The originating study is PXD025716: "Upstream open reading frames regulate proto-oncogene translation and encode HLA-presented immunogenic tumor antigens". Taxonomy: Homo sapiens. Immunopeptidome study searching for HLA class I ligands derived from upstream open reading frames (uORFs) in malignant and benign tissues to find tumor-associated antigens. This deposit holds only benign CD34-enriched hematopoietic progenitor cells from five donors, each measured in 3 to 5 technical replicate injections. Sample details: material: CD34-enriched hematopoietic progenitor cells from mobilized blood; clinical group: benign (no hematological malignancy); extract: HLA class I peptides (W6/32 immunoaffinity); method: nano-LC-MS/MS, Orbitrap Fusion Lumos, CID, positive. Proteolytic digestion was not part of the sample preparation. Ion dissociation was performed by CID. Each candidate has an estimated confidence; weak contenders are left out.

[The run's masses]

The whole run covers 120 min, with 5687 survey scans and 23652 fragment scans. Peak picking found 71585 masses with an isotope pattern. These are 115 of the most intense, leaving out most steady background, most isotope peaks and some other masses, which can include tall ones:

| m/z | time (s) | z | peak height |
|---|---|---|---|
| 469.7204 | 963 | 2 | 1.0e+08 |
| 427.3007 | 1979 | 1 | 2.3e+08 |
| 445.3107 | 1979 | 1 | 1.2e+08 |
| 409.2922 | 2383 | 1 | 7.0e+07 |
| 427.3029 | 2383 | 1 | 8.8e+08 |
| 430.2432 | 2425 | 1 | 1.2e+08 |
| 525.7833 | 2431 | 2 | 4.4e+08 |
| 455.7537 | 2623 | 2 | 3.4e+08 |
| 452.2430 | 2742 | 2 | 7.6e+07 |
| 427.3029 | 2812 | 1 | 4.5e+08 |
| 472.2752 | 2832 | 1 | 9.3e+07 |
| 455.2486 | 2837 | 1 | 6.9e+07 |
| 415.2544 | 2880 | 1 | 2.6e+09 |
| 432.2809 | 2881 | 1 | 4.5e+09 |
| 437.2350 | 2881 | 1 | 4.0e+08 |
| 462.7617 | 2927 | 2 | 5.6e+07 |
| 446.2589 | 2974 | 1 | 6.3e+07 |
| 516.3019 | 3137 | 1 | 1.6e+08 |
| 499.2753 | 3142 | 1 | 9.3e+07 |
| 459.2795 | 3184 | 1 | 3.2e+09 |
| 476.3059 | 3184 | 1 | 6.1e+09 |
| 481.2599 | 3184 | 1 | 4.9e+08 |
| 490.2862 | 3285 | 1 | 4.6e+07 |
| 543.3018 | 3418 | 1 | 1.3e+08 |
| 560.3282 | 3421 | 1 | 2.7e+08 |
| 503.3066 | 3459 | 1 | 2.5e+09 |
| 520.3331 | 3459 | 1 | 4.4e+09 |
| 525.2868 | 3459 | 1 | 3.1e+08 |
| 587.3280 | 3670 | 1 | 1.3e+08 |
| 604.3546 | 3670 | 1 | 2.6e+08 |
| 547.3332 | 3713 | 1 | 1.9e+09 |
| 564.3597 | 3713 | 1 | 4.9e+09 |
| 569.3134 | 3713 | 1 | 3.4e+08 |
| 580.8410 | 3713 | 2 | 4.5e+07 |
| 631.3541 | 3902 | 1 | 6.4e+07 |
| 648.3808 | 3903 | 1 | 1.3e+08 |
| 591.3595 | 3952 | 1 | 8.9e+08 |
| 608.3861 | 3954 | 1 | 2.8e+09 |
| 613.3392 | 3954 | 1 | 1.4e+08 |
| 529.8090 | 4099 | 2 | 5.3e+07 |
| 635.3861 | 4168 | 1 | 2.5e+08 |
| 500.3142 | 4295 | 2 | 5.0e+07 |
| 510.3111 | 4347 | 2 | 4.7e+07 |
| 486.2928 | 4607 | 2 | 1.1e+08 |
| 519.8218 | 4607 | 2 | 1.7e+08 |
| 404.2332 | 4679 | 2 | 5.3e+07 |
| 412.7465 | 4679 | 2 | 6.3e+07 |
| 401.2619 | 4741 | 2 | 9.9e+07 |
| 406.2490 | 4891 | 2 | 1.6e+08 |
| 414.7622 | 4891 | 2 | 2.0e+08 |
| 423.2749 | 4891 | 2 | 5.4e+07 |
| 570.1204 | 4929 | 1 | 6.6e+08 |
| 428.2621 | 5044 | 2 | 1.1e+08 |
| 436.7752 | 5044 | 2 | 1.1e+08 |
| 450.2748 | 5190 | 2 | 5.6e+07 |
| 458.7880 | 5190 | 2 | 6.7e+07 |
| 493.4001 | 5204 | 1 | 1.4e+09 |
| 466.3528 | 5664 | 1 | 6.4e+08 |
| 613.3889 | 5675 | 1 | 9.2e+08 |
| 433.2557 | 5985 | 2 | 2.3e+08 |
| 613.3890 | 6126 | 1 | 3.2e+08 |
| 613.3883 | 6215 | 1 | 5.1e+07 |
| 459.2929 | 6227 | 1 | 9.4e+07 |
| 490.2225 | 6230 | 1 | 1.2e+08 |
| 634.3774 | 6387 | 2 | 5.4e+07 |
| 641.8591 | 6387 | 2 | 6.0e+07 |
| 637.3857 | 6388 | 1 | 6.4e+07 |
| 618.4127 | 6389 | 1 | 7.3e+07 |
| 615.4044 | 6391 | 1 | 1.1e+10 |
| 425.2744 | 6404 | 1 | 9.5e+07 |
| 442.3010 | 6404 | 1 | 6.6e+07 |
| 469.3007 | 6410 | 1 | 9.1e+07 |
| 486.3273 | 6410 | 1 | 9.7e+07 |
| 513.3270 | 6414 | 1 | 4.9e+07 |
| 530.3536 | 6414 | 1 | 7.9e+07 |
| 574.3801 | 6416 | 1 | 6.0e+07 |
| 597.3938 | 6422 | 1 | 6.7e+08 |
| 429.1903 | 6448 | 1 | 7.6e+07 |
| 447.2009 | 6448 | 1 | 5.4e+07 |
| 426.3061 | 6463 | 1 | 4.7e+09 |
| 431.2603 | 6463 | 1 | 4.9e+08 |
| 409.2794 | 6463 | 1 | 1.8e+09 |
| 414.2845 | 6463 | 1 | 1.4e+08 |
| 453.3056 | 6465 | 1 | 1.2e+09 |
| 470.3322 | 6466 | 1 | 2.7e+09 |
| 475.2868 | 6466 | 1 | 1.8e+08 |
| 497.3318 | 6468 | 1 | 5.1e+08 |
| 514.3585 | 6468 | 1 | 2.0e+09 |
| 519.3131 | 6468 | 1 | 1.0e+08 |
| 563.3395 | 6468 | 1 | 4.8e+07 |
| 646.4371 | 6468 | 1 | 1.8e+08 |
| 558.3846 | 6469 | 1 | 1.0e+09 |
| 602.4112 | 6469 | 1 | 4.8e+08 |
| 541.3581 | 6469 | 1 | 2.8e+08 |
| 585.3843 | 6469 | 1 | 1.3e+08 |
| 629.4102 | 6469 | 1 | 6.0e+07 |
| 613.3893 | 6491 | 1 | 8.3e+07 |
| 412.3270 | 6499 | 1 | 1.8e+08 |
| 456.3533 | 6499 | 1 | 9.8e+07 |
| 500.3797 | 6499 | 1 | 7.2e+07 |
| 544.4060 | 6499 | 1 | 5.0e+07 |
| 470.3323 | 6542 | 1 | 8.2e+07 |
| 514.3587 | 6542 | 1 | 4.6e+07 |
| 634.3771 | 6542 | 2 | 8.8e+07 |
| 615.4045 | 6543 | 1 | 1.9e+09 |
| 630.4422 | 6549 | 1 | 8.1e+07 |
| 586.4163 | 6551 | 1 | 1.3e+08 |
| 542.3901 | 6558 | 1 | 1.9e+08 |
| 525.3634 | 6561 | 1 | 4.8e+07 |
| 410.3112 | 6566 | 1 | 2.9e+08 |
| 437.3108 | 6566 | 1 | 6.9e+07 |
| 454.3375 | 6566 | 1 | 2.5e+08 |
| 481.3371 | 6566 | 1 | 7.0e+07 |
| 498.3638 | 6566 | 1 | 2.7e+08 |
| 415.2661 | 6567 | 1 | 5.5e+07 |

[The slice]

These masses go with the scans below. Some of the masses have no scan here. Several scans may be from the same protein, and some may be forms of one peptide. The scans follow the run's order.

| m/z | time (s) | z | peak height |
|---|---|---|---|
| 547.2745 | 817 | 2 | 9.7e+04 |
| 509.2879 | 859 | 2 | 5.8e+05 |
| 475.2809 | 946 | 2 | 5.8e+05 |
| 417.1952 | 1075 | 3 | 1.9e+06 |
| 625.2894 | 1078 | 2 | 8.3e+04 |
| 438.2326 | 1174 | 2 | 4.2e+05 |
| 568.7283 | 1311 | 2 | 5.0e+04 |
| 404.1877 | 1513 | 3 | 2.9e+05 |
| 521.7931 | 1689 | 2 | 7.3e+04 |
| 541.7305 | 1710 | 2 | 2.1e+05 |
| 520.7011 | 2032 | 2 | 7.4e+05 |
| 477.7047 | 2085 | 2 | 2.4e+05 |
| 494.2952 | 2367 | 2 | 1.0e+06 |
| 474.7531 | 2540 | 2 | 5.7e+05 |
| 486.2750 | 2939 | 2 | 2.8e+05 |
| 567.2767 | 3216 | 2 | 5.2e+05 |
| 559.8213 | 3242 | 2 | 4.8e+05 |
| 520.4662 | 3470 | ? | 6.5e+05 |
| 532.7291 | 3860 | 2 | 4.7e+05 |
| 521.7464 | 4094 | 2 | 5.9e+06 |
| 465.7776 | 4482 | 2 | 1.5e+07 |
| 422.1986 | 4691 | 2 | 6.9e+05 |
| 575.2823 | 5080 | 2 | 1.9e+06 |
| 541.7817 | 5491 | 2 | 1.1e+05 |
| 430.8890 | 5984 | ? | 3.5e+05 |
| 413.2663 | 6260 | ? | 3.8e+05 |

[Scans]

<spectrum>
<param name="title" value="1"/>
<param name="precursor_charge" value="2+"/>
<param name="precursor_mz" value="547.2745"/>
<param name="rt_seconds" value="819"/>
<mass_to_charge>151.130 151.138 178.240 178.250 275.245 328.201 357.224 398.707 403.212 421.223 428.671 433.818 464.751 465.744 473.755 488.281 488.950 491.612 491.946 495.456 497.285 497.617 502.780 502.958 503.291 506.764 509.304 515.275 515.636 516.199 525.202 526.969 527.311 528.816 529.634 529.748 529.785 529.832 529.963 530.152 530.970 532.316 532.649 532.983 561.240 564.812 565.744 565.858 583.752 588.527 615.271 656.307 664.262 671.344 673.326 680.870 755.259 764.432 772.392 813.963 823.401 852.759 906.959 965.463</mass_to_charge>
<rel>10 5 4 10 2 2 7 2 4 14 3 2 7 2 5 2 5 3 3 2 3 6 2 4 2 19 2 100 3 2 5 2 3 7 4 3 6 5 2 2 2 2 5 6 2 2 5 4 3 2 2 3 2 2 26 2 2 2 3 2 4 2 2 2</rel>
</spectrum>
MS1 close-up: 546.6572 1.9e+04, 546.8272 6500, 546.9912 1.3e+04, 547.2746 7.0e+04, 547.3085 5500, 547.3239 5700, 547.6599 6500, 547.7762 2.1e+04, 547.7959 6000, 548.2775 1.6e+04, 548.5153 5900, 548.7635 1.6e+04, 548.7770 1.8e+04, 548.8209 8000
Peak assignments:
421.223: y3 +VRM(ox)
823.401: y7
673.326: b6
772.392: b7 +V
464.751: b8^2 +R
357.224: y3-CH4SO
403.212: y3-H2O
515.275: p-CH4SO^2
First choice: NRSSVEVRM(ox) (confidence 0.90)
Source protein: Nuclear pore complex protein Nup93 (NUP93, Q8N1F7)

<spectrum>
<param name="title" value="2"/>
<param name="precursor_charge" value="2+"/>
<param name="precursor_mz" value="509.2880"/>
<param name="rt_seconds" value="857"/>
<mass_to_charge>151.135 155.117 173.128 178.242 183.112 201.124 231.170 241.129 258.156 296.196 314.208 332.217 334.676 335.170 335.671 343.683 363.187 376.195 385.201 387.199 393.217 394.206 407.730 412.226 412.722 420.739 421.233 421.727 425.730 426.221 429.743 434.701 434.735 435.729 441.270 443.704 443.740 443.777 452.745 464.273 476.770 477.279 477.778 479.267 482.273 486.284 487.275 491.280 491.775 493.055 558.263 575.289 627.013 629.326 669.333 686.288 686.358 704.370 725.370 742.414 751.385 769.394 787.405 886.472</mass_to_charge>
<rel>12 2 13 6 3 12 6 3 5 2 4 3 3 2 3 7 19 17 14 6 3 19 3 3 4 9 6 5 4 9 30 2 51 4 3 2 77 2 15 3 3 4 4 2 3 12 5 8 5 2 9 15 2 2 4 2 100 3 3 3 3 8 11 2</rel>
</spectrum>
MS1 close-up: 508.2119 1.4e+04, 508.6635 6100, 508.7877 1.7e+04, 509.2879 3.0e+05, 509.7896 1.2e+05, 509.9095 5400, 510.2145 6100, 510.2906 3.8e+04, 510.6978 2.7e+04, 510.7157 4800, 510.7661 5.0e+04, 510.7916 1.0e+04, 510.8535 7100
Peak assignments:
231.170: y2 +VI
332.217: y3 +T
258.156: b2 +TR
387.199: b3 +E
558.263: b5 +NG
686.358: b6 +K
343.683: b6^2
787.405: b7 +T
394.206: b7^2
886.472: b8 +V
443.740: b8^2
314.208: y3-H2O
742.414: y7-H2O
241.129: b2-NH3
669.333: b6-NH3
334.676: b6-H2O^2
335.170: b6-NH3^2
769.394: b7-H2O
385.201: b7-H2O^2
434.735: b8-H2O^2
173.128: TV-CO internal
183.112: TV-H2O internal
201.124: TV internal
First choice: TRENGKTVI (confidence 0.99)
Source protein: Proteasome subunit alpha type-4 (PSMA4, P25789)

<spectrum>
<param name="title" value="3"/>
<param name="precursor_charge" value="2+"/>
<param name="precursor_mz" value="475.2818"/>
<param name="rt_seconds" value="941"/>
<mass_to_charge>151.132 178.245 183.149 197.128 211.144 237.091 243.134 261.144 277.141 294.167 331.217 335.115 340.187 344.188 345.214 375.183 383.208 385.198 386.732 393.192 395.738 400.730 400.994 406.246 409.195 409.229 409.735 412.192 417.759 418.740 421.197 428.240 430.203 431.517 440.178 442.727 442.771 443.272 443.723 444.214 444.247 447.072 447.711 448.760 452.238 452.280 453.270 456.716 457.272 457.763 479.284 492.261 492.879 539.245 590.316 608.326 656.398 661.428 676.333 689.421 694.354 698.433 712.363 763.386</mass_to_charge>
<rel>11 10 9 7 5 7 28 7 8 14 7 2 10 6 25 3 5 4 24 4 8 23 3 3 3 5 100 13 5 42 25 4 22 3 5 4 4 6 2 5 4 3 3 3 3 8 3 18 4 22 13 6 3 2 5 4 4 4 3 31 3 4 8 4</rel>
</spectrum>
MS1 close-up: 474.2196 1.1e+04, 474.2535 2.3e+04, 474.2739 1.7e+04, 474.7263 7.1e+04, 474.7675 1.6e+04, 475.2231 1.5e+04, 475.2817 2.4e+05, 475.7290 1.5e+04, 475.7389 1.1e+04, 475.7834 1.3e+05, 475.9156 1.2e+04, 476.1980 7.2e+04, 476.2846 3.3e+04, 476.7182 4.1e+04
Peak assignments:
261.144: y2 +EL
656.398: y6
294.167: b2 +HR
479.284: b4 +GK
689.421: b6 +PI
345.214: b6^2
409.735: b7^2 +E
243.134: y2-H2O
453.270: y4-H2O
277.141: b2-NH3
400.730: b7-H2O^2
661.428: a6
340.187: PIE internal
First choice: HRGKPIEL (confidence 0.90)
Source protein: E3 ubiquitin-protein ligase UBR1 (UBR1, Q8IWV7)

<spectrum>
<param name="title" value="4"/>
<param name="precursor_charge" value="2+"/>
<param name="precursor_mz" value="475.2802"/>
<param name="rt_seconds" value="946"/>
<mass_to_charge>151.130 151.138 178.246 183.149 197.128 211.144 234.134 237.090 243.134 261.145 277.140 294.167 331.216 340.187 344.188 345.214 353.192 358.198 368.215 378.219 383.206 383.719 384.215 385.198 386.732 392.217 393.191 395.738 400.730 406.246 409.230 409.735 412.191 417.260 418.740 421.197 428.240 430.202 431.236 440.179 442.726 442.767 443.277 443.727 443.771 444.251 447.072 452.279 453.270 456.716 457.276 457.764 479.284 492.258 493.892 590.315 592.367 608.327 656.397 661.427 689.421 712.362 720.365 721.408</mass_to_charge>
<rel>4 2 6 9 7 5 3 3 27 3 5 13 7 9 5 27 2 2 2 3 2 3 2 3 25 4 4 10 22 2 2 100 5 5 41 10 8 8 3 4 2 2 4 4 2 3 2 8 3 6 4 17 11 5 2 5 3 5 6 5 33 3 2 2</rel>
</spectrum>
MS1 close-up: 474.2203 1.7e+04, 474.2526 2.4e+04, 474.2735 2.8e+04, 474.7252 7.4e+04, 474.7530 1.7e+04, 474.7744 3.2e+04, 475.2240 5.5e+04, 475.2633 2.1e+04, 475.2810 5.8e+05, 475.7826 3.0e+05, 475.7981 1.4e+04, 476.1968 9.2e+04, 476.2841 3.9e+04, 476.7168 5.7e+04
Same precursor as scan 3 and at about the same time. The peaks in common include that scan's b2, b4, b6, b6^2, b7^2, y2 and y6.
Peak assignments:
261.145: y2 +EL
656.397: y6
294.167: b2 +HR
479.284: b4 +GK
689.421: b6 +PI
345.214: b6^2
409.735: b7^2 +E
243.134: y2-H2O
453.270: y4-H2O
277.140: b2-NH3
400.730: b7-H2O^2
661.427: a6
183.149: PI-CO internal
211.144: PI internal
340.187: PIE internal
First choice: HRGKPIEL (confidence 0.90)
Source protein: E3 ubiquitin-protein ligase UBR1 (UBR1, Q8IWV7)

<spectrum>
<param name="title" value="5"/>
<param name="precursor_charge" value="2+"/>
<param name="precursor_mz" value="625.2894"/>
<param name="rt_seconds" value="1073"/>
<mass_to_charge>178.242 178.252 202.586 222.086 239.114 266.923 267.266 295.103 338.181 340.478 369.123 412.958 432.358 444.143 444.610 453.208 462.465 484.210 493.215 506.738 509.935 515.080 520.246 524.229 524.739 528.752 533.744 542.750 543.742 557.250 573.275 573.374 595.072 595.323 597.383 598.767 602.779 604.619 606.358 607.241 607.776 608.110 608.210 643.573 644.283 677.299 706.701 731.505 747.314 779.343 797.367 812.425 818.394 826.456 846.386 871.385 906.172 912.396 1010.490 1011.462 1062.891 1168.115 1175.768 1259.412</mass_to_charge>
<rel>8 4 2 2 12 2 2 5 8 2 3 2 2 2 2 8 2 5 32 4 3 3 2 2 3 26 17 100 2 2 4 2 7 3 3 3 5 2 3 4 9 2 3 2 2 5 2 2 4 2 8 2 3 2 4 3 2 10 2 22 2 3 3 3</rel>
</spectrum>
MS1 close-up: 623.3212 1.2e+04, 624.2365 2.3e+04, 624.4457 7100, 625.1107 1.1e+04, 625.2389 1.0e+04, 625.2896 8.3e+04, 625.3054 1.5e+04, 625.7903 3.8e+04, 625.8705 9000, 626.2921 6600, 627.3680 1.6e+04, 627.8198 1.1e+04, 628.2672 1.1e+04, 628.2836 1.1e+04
Peak assignments:
573.275: y5
797.367: y7 +SH
912.396: y8 +D
1011.462: y9 +V
239.114: b2 +TH
338.181: b3 +V
453.208: b4 +D
677.299: b6 +SH
871.385: b8 +GH
493.215: b9^2 +N
542.750: b10^2 +V
484.210: b9-H2O^2
533.744: b10-H2O^2
First choice: THVDSHGHNVF (confidence 0.99)
Source protein: DNA replication licensing factor MCM2 (MCM2, P49736)

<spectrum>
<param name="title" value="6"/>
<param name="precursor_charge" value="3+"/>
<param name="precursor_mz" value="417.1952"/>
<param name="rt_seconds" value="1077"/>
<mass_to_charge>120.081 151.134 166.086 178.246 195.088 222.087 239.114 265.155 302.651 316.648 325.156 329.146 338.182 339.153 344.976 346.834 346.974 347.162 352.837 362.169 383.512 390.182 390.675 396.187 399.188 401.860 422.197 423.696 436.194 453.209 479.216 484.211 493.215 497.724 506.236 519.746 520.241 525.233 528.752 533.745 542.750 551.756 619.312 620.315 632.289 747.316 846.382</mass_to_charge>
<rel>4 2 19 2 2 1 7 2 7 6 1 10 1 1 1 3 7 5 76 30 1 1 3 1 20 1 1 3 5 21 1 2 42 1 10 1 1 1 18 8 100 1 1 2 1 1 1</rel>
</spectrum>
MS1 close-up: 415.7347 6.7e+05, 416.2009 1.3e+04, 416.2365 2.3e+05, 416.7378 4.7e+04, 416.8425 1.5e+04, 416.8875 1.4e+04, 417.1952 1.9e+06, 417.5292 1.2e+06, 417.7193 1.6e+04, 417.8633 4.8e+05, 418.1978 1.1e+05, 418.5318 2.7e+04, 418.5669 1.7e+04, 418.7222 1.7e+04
The same neutral mass as scan 5, at another charge and at about the same time. Recurring here: scan 5's b2, b3, b4, b9^2 and b10^2.
Peak assignments:
166.086: y1 +F
265.155: y2 +V
399.188: y7^2
506.236: y9^2 +VD
383.512: y10^3 +H
239.114: b2 +TH
338.182: b3 +V
453.209: b4 +D
339.153: b6^2 +SH
436.194: b8^2 +GH
493.215: b9^2 +N
542.750: b10^2 +V
362.169: y3-NH3
347.162: y6-NH3^2
390.182: y7-H2O^2
390.675: y7-NH3^2
497.724: y9-NH3^2
484.211: b9-H2O^2
533.745: b10-H2O^2
195.088: HG internal
120.081: immonium F
First choice: THVDSHGHNVF (confidence 0.99)
Source protein: DNA replication licensing factor MCM2 (MCM2, P49736)

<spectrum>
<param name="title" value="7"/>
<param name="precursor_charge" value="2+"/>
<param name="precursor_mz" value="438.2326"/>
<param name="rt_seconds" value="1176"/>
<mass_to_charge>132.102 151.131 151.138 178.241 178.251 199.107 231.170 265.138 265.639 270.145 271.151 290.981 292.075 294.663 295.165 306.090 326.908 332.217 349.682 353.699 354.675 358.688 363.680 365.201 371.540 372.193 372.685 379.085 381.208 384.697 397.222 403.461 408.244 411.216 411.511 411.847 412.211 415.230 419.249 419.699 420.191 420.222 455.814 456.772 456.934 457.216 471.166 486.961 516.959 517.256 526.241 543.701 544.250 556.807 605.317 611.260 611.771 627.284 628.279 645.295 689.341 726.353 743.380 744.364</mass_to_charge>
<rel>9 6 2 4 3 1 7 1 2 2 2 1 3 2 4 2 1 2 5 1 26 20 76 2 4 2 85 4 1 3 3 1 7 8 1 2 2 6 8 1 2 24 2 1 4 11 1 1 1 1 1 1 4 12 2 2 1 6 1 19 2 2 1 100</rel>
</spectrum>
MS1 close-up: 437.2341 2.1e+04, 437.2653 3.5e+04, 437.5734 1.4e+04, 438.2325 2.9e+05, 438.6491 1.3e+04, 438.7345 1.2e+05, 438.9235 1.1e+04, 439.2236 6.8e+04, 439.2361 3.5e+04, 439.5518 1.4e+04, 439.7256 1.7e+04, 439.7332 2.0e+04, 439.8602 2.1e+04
Peak assignments:
132.102: y1 +L
231.170: y2 +V
332.217: y3 +T
419.249: y4 +S
605.317: y6 +GE
381.208: y7^2 +R
271.151: b2 +NR
457.216: b4 +GE
544.250: b5 +S
645.295: b6 +T
744.364: b7 +V
372.685: b7^2
526.241: b5-H2O
627.284: b6-H2O
726.353: b7-H2O
363.680: b7-H2O^2
First choice: NRGESTVL (confidence 0.99)
Source protein: Golgi-specific brefeldin A-resistance guanine nucleotide exchange factor 1 (GBF1, Q92538)

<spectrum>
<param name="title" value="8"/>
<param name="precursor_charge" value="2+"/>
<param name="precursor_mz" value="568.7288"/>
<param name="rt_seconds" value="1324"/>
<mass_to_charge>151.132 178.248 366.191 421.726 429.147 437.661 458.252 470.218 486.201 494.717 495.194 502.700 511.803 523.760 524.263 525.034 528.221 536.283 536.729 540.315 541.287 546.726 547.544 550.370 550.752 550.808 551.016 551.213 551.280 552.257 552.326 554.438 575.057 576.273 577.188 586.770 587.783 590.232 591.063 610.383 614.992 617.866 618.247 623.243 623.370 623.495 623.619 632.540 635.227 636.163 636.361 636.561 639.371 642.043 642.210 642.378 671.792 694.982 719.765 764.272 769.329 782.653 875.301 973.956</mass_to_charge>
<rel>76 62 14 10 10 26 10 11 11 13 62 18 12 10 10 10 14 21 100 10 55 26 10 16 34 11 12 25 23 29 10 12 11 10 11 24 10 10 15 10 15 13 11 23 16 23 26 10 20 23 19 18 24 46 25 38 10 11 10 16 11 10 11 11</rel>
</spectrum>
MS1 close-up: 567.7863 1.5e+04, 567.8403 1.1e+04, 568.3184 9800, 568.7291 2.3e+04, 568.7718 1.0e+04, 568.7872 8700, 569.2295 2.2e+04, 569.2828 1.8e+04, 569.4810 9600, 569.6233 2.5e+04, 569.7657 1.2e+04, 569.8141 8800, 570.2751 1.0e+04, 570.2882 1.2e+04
Peak assignments: none made
First choice: unidentified

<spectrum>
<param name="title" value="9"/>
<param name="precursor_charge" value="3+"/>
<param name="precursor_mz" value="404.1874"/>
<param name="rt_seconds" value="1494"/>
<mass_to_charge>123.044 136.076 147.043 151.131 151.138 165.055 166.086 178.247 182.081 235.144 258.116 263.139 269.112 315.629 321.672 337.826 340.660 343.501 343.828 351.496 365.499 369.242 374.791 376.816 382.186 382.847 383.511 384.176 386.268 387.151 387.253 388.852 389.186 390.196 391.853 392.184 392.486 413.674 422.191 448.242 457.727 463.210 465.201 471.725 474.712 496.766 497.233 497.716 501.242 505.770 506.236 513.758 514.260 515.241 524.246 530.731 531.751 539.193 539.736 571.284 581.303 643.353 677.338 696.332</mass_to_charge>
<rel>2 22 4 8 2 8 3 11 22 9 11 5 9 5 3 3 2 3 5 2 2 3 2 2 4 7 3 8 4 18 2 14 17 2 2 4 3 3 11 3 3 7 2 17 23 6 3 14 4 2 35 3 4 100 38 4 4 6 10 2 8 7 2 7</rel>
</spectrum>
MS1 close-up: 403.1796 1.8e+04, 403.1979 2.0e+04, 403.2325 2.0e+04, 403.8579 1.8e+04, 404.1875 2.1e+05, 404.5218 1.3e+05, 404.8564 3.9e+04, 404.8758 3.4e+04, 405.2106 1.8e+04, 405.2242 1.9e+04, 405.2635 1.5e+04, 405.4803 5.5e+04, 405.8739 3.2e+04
Peak assignments:
182.081: y1 +Y
269.112: y2 +S
581.303: y5 +GRV
696.332: y6 +D
474.712: y8^2 +HD
524.246: y9^2 +V
263.139: b2 +YV
258.116: b4^2 +HD
315.629: b5^2 +D
422.191: b7^2 +GR
471.725: b8^2 +V
515.241: b9^2 +S
382.186: b3-H2O
413.674: b7-NH3^2
463.210: b8-NH3^2
506.236: b9-H2O^2
235.144: a2
136.076: immonium Y
First choice: YVHDDGRVSY (confidence 0.99)
Source protein: Glia maturation factor gamma (GMFG, O60234)

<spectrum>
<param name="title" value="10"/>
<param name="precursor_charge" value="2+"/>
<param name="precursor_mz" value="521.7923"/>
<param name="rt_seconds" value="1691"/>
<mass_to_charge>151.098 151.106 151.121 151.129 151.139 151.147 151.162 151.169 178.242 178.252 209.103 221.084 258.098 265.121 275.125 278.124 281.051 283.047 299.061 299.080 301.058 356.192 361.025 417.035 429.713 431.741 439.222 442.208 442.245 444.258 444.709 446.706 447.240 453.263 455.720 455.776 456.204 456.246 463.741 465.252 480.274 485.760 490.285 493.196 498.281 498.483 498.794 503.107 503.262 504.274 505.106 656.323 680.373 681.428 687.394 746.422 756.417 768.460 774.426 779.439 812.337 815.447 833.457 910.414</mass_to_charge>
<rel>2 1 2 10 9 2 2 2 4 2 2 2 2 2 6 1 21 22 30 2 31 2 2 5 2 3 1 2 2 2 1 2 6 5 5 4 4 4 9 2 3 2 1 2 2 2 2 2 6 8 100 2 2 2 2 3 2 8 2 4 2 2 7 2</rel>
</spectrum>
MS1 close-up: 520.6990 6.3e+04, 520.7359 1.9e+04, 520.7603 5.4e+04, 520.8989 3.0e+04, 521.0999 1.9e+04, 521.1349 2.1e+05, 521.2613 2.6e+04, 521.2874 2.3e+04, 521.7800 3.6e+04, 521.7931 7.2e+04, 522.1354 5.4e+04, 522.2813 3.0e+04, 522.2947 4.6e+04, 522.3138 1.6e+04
Peak assignments:
356.192: y3 +SHL
681.428: y6 +LVL
768.460: y7 +S
453.263: y8^2 +H
275.125: b2 +HH
687.394: b6
774.426: b7 +S
456.246: b8^2 +H
444.258: y8-H2O^2
756.417: b7-H2O
447.240: b8-H2O^2
First choice: HHSLVLSHL (confidence 0.90)
Source protein: Divergent protein kinase domain 1B (DIPK1B, Q5VUD6)

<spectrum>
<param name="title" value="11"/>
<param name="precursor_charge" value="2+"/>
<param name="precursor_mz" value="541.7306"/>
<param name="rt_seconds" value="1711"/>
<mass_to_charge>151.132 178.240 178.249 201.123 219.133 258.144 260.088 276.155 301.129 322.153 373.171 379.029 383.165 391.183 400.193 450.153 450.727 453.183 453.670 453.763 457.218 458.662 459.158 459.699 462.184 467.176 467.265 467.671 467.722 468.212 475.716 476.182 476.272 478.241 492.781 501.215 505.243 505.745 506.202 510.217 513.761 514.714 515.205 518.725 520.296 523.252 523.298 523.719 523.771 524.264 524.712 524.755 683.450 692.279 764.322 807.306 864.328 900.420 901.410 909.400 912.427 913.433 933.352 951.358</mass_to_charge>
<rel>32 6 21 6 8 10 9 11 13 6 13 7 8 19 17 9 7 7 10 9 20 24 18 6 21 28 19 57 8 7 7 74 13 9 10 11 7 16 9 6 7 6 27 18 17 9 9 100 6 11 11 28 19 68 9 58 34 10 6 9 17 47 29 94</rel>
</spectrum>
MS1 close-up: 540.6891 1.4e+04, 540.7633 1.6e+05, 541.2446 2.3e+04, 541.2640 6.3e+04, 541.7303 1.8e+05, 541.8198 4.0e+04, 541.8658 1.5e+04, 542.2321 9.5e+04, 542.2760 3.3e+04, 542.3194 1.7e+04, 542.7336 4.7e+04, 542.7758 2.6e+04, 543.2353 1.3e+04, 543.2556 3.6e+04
Peak assignments:
219.133: y2 +SL
276.155: y3 +G
391.183: y4 +D
301.129: b2 +YH
692.279: b5 +NNY
807.306: b6 +D
864.328: b7 +G
951.358: b8 +S
476.182: b8^2
201.123: y2-H2O
258.144: y3-H2O
373.171: y4-H2O
764.322: y7-H2O
933.352: b8-H2O
467.176: b8-H2O^2
467.671: b8-NH3^2
260.088: DGS internal
First choice: YHNNYDGSL (confidence 0.99)
Source protein: DNA replication licensing factor MCM2 (MCM2, P49736)

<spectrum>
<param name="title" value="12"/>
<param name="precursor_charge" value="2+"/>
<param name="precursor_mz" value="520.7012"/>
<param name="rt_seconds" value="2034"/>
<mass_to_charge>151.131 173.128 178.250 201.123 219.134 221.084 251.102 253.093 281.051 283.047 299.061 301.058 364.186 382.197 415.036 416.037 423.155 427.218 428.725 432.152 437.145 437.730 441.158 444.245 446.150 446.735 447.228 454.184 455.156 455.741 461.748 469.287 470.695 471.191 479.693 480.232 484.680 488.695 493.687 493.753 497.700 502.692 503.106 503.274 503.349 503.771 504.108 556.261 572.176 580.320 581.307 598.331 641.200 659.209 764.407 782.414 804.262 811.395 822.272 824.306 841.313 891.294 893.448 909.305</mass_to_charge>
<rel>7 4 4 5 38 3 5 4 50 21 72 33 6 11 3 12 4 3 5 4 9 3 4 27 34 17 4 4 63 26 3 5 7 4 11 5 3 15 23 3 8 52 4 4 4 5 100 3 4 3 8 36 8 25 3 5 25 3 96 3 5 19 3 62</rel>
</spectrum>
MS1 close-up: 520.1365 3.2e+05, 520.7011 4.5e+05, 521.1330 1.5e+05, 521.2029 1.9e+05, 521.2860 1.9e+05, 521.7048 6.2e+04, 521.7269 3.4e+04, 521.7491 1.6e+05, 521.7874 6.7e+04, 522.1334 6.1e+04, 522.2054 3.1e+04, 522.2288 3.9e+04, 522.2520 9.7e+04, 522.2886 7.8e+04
Peak assignments:
219.134: y2 +SL
382.197: y3 +Y
253.093: b2 +DH
572.176: b5 +M(ox)DG
659.209: b6 +S
822.272: b7 +Y
909.305: b8 +S
455.156: b8^2
201.123: y2-H2O
364.186: y3-H2O
454.184: y8-H2O^2
641.200: b6-H2O
804.262: b7-H2O
891.294: b8-H2O
446.150: b8-H2O^2
First choice: DHM(ox)DGSYSL (confidence 0.99)
Source protein: Actin-binding protein WASF1 (WASF1, Q92558)
Probably co-isolated: QRLAEPSQL (2+), giving y4 444.245, b4 469.287, b5 598.331, b7 782.414

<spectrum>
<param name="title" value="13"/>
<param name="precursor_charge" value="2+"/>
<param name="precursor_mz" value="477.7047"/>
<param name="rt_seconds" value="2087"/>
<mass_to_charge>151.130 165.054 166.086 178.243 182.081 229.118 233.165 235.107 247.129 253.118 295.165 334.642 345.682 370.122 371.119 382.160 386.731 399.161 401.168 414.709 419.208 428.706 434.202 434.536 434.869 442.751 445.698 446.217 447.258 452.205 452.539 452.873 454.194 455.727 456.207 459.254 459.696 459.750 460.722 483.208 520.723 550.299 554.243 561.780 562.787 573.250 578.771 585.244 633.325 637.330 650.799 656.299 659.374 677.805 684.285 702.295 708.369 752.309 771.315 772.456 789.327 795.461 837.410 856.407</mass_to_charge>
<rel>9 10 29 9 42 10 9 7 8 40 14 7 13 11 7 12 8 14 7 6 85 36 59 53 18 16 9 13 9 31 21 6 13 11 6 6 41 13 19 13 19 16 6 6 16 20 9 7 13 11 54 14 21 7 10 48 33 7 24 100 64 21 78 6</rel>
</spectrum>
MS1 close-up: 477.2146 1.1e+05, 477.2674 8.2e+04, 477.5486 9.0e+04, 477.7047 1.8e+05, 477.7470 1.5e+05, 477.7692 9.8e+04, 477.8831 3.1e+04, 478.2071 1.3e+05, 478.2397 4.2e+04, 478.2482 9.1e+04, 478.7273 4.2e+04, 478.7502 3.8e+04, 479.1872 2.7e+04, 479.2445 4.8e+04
Peak assignments:
166.086: y1 +F
253.118: y2 +S
382.160: y3 +E
483.208: y4 +T
554.243: y5 +A
401.168: b4
573.250: b6 +AT
702.295: b7 +E
789.327: b8 +S
235.107: y2-H2O
752.309: y7-H2O
454.194: b5-H2O
684.285: b7-H2O
771.315: b8-H2O
First choice: SPSEATESF (confidence 0.99)
Source protein: Acyl-coenzyme A diphosphatase NUDT19 (NUDT19, A8MXV4)

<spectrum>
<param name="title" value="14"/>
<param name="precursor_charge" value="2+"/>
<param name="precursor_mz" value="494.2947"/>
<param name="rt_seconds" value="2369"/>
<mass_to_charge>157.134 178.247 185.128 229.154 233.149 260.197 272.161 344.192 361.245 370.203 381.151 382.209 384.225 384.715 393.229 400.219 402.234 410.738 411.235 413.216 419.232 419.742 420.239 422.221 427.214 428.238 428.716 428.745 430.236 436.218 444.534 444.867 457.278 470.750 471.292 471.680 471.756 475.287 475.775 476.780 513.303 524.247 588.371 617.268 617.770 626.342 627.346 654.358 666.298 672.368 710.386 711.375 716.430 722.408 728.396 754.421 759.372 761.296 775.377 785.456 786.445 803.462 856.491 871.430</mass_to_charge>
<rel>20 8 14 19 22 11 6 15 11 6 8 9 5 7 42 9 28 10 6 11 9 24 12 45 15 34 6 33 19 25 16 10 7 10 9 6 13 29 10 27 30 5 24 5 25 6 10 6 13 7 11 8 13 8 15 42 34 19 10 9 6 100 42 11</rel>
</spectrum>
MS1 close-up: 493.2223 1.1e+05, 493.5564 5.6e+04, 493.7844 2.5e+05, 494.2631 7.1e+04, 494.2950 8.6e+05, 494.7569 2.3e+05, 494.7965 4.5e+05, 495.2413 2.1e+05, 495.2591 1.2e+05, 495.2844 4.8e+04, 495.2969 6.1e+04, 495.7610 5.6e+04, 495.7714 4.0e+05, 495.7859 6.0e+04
Peak assignments:
260.197: y2 +KL
361.245: y3 +T
475.287: y4 +N
588.371: y5 +I
716.430: y6 +Q
803.462: y7 +S
402.234: y7^2
185.128: b2 +AL
272.161: b3 +S
400.219: b4 +Q
513.303: b5 +I
627.346: b6 +N
728.396: b7 +T
856.491: b8 +K
428.745: b8^2
457.278: y4-H2O
785.456: y7-H2O
393.229: y7-H2O^2
382.209: b4-H2O
710.386: b7-H2O
419.742: b8-H2O^2
420.239: b8-NH3^2
157.134: a2
344.192: NTK internal
First choice: ALSQINTKL (confidence 0.99)
Source protein: Quinone oxidoreductase-like protein 1 (CRYZL1, O95825)

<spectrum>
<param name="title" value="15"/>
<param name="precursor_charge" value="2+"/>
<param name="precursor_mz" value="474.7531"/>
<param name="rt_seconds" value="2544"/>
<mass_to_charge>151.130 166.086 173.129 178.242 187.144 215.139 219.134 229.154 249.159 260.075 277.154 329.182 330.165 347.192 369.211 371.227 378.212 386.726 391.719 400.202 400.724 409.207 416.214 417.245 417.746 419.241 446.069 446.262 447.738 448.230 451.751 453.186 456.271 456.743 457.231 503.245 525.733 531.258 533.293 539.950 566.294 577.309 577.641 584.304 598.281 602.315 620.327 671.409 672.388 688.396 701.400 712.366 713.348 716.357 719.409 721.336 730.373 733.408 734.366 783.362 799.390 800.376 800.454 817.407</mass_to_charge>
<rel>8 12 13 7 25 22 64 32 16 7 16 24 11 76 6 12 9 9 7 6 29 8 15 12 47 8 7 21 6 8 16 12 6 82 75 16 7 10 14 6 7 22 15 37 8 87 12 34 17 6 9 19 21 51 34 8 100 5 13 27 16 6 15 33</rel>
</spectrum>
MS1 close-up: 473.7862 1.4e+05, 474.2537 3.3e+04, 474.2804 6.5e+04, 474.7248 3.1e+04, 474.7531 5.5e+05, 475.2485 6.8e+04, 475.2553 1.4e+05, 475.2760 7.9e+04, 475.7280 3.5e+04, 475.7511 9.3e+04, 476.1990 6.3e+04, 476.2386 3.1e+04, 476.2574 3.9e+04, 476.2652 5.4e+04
Peak assignments:
219.134: y2 +SI
347.192: y3 +Q
446.262: y4 +V
533.293: y5 +S
620.327: y6 +S
734.366: y7 +N
215.139: b2 +TL
329.182: b3 +N
416.214: b4 +S
503.245: b5 +S
602.315: b6 +V
730.373: b7 +Q
817.407: b8 +S
330.165: y3-NH3
716.357: y7-H2O
584.304: b6-H2O
712.366: b7-H2O
713.348: b7-NH3
799.390: b8-H2O
800.376: b8-NH3
187.144: a2
First choice: TLNSSVQSI (confidence 0.99)
Source protein: ETS-related transcription factor Elf-1 (ELF1, P32519)

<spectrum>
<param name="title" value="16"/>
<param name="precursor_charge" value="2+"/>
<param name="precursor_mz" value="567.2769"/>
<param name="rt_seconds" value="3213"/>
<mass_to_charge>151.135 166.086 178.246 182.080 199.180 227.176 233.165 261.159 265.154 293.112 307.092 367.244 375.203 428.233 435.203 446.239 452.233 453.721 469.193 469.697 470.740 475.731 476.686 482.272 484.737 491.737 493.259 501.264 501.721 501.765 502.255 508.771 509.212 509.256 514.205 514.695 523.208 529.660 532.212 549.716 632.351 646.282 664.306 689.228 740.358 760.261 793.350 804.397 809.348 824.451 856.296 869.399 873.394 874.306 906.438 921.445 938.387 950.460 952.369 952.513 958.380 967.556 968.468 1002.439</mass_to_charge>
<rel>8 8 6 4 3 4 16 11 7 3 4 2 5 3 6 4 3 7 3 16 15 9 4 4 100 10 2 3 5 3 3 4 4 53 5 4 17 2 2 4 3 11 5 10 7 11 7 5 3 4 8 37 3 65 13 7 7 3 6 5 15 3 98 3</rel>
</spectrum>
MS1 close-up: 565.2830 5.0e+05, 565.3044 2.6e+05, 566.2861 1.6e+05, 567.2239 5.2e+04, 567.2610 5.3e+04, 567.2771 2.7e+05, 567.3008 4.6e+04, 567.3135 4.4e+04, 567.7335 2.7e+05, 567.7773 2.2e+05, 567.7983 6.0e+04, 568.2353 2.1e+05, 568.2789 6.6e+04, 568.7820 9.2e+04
Peak assignments:
166.086: y1 +F
265.154: y2 +V
482.272: b4
740.358: b6 +EE
869.399: b7 +E
435.203: b7^2
968.468: b8 +V
484.737: b8^2
452.233: y7-H2O^2
950.460: b8-H2O
475.731: b8-H2O^2
367.244: PLR internal
First choice: DPLREEEVF (confidence 0.99)
Source protein: Vacuolar protein sorting-associated protein 8 homolog (VPS8, Q8N3P4)

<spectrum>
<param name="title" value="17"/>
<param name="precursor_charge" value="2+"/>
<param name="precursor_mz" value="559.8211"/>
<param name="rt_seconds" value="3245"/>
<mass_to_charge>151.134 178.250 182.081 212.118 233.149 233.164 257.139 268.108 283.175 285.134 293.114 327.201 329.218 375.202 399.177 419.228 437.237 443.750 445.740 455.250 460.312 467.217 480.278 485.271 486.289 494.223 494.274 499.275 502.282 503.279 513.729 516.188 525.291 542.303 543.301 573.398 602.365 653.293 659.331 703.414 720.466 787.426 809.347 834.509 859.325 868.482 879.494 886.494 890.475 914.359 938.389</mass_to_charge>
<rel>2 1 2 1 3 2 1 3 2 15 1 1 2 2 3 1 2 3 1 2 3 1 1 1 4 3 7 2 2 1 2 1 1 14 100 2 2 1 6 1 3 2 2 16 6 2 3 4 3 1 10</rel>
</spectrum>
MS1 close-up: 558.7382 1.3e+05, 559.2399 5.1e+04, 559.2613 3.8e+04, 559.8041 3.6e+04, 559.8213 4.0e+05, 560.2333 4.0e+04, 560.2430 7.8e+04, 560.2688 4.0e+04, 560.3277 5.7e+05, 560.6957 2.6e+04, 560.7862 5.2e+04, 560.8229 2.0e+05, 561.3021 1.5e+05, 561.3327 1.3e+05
Peak assignments:
233.149: y2 +TL
460.312: y4 +KV
573.398: y5 +I
720.466: y6 +F
834.509: y7 +N
486.289: y8^2 +H
285.134: b2 +FH
399.177: b3 +N
659.331: b5 +FI
787.426: b6 +K
886.494: b7 +V
443.750: b7^2
494.274: b8^2 +T
868.482: b7-H2O
485.271: b8-H2O^2
257.139: a2
329.218: KVT internal
375.202: NFI internal
First choice: FHNFIKVTL (confidence 0.99)
Source protein: Mitogen-activated protein kinase kinase kinase kinase 1 (MAP4K1, Q92918)

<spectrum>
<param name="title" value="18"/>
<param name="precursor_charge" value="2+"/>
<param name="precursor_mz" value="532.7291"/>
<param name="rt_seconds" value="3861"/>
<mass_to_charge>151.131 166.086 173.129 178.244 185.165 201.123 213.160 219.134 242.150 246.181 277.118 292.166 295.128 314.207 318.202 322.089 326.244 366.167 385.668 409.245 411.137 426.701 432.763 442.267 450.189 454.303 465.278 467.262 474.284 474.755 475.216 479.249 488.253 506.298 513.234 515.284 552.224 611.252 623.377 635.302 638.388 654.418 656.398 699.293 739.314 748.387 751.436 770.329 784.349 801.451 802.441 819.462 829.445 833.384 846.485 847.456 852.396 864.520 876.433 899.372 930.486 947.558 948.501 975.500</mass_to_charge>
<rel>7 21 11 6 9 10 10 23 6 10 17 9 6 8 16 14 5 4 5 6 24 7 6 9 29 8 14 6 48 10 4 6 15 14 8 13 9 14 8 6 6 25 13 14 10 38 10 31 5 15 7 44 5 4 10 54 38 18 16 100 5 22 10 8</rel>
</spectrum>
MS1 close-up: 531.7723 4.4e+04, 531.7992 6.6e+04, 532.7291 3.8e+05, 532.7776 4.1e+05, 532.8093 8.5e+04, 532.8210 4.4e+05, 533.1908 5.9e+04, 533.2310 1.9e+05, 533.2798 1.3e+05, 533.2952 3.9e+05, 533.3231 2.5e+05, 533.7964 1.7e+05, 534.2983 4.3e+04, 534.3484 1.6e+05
Peak assignments:
166.086: y1 +F
295.128: y2 +E
366.167: y3 +A
513.234: y4 +F
475.216: y8^2
552.224: b5
699.293: b6 +F
770.329: b7 +A
385.668: b7^2
899.372: b8 +E
450.189: b8^2
277.118: y2-H2O
First choice: DPHAMFAEF (confidence 0.99)
Source protein: DnaJ homolog subfamily B member 1 (DNAJB1, P25685)
Probably co-isolated: SLLQTLYKV (2+), giving b2 201.123, y2 246.181, b3 314.207, y3 409.245, b4 442.267, y5 623.377, b6 656.398, y6 751.436, b7 819.462, y7 864.520, b8 947.558

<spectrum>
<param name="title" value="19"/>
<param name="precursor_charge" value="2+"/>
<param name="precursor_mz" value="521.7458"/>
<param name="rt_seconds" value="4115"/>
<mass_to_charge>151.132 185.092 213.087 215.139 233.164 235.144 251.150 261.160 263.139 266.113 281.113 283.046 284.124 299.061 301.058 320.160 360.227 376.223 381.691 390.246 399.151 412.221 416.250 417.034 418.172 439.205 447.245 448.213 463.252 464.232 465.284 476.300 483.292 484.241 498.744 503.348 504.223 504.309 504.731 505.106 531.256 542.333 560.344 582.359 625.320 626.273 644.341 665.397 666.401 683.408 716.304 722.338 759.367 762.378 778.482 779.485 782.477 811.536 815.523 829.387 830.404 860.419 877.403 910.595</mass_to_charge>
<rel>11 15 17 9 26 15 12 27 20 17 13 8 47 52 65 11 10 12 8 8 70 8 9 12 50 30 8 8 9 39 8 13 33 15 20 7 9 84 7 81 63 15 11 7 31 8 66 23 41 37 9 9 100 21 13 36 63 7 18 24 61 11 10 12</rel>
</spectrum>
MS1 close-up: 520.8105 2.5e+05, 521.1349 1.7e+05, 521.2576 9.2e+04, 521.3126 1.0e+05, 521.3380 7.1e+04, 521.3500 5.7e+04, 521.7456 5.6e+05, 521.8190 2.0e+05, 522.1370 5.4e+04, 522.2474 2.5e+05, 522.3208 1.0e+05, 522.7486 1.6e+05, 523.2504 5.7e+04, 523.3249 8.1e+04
Peak assignments:
281.113: y2 +DF
418.172: y3 +H
531.256: y4 +I
644.341: y5 +I
759.367: y6 +D
830.404: y7 +A
464.232: y8^2 +P
213.087: b2 +DP
284.124: b3 +A
399.151: b4 +D
625.320: b6 +II
762.378: b7 +H
381.691: b7^2
877.403: b8 +D
439.205: b8^2
266.113: b3-H2O
185.092: a2
251.150: IH internal
First choice: DPADIIHDF (confidence 0.99)
Source protein: Integral membrane protein 2C (ITM2C, Q9NQX7)

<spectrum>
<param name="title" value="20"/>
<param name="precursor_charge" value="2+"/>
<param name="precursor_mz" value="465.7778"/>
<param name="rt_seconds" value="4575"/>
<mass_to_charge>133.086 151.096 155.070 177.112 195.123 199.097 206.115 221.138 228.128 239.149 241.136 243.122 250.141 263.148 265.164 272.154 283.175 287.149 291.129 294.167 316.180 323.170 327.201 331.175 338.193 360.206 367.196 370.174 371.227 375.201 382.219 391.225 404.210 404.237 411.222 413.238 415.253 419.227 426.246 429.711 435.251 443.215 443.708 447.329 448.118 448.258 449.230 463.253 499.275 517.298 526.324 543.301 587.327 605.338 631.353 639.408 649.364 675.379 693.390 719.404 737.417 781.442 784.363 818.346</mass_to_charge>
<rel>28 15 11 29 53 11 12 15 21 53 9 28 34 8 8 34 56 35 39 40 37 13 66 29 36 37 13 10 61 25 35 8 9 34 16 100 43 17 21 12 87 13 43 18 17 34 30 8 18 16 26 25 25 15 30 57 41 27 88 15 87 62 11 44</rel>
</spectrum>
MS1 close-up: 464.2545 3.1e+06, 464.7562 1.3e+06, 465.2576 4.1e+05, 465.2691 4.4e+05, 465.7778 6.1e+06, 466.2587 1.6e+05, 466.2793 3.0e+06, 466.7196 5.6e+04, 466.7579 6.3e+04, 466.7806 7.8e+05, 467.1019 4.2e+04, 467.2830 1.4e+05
Peak assignments: none made
First choice: unknown

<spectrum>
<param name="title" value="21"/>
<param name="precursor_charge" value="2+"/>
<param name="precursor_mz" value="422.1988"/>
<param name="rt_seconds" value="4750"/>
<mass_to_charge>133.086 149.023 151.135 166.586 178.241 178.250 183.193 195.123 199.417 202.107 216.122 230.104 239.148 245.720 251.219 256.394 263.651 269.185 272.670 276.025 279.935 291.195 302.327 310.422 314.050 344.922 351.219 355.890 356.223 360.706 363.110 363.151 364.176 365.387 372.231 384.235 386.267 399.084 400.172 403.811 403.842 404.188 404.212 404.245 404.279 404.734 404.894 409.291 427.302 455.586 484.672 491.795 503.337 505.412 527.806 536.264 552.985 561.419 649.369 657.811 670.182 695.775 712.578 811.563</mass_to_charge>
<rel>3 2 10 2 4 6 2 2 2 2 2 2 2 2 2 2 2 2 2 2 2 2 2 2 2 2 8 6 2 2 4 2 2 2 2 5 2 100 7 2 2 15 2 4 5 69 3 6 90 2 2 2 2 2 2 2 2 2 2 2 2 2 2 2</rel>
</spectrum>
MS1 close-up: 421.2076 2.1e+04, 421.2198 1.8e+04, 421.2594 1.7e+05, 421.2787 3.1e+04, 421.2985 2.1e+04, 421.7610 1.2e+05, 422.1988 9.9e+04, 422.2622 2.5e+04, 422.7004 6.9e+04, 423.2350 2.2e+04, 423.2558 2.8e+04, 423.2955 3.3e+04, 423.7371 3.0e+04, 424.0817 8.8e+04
Peak assignments: none made
First choice: no reliable match

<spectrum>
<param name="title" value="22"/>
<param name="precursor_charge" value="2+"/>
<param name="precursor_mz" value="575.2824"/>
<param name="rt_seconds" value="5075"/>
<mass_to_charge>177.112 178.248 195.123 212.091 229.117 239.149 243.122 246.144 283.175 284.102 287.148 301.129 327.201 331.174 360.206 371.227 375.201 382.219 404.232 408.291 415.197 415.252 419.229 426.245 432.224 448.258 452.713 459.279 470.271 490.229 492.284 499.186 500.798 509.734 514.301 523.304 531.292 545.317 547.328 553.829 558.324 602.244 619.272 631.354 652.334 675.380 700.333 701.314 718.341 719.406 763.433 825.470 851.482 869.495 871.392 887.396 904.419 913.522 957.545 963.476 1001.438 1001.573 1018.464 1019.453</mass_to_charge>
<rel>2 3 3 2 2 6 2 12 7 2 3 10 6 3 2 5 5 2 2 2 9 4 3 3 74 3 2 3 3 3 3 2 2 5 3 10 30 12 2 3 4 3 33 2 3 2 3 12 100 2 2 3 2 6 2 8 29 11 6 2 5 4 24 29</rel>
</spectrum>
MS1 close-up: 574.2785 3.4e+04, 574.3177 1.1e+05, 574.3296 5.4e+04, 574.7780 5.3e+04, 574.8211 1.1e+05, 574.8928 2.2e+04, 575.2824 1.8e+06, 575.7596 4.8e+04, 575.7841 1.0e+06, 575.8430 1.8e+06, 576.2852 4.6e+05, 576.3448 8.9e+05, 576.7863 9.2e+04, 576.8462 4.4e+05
Peak assignments:
246.144: y2 +NL
432.224: y3 +W
531.292: y4 +V
375.201: b3 +FLN
490.229: b4 +D
619.272: b5 +E
718.341: b6 +V
904.419: b7 +W
1018.464: b8 +N
229.117: y2-NH3
415.197: y3-NH3
871.392: y7-H2O
602.244: b5-NH3
700.333: b6-H2O
701.314: b6-NH3
887.396: b7-NH3
1001.438: b8-NH3
301.129: WN internal
First choice: FLNDEVWNL (confidence 0.99)
Source protein: Quinone oxidoreductase-like protein 1 (CRYZL1, O95825)

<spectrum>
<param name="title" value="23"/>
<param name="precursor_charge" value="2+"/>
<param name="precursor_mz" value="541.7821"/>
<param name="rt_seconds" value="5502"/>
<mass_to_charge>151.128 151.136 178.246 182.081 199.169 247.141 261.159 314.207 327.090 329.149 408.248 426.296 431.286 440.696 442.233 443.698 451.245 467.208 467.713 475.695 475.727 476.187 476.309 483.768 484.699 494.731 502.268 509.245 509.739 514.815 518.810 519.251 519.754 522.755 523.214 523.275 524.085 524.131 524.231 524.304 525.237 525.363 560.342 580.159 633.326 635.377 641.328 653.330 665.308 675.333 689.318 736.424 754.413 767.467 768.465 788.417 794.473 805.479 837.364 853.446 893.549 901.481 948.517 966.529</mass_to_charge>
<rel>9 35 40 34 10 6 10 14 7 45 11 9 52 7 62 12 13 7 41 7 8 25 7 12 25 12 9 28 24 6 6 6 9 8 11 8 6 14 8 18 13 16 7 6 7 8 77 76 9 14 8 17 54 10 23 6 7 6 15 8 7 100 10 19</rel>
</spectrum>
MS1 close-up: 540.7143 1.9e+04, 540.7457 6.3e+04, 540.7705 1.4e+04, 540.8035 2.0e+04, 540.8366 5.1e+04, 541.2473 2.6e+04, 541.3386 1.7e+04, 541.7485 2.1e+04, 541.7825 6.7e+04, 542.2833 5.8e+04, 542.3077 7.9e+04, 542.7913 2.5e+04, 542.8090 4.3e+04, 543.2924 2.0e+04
Peak assignments:
182.081: y1 +Y
329.149: y2 +F
442.233: y3 +L
641.328: b6
754.413: b7 +L
901.481: b8 +F
First choice: FPPDAILFY (confidence 0.90)
Source protein: Phosphatidylinositol 4-kinase alpha (PI4KA, P42356)

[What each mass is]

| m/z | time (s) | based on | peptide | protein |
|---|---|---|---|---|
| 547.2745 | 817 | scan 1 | NRSSVEVRM(ox) | NUP93 |
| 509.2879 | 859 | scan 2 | TRENGKTVI | PSMA4 |
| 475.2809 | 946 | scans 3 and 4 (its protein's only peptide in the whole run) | HRGKPIEL | UBR1 (rests on one peptide) |
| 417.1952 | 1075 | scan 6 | THVDSHGHNVF | MCM2 |
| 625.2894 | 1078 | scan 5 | THVDSHGHNVF | MCM2 |
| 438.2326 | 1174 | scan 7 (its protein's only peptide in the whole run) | NRGESTVL | GBF1 (rests on one peptide) |
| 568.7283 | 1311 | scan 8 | no label | - |
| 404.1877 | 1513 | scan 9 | YVHDDGRVSY | GMFG |
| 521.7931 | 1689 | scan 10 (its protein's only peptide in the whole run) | HHSLVLSHL | DIPK1B (rests on one peptide) |
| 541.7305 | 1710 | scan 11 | YHNNYDGSL | MCM2 |
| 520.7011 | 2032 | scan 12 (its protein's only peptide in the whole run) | DHM(ox)DGSYSL | WASF1 (rests on one peptide) |
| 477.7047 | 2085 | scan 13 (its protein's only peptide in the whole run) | SPSEATESF | NUDT19 (rests on one peptide) |
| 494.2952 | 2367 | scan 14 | ALSQINTKL | CRYZL1 |
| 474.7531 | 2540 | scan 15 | TLNSSVQSI | ELF1 |
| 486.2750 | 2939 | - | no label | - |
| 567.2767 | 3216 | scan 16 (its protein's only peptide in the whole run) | DPLREEEVF | VPS8 (rests on one peptide) |
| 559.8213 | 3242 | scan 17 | FHNFIKVTL | MAP4K1 |
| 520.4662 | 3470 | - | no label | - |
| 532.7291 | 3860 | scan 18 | DPHAMFAEF | DNAJB1 |
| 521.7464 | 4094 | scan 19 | DPADIIHDF | ITM2C |
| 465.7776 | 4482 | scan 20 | no label | - |
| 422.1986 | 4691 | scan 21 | no label | - |
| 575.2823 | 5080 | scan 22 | FLNDEVWNL | CRYZL1 |
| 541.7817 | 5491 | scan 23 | FPPDAILFY | PI4KA |
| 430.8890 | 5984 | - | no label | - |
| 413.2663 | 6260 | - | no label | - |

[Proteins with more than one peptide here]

- Scans 5, 6 and 11: 2 peptides of DNA replication licensing factor MCM2 (MCM2, P49736). These scans cover residues 205-215 and 418-426 of its 904 residues.
- Scans 14 and 22: 2 peptides of Quinone oxidoreductase-like protein 1 (CRYZL1, O95825). These scans cover residues 41-49 and 284-292 of its 349 residues.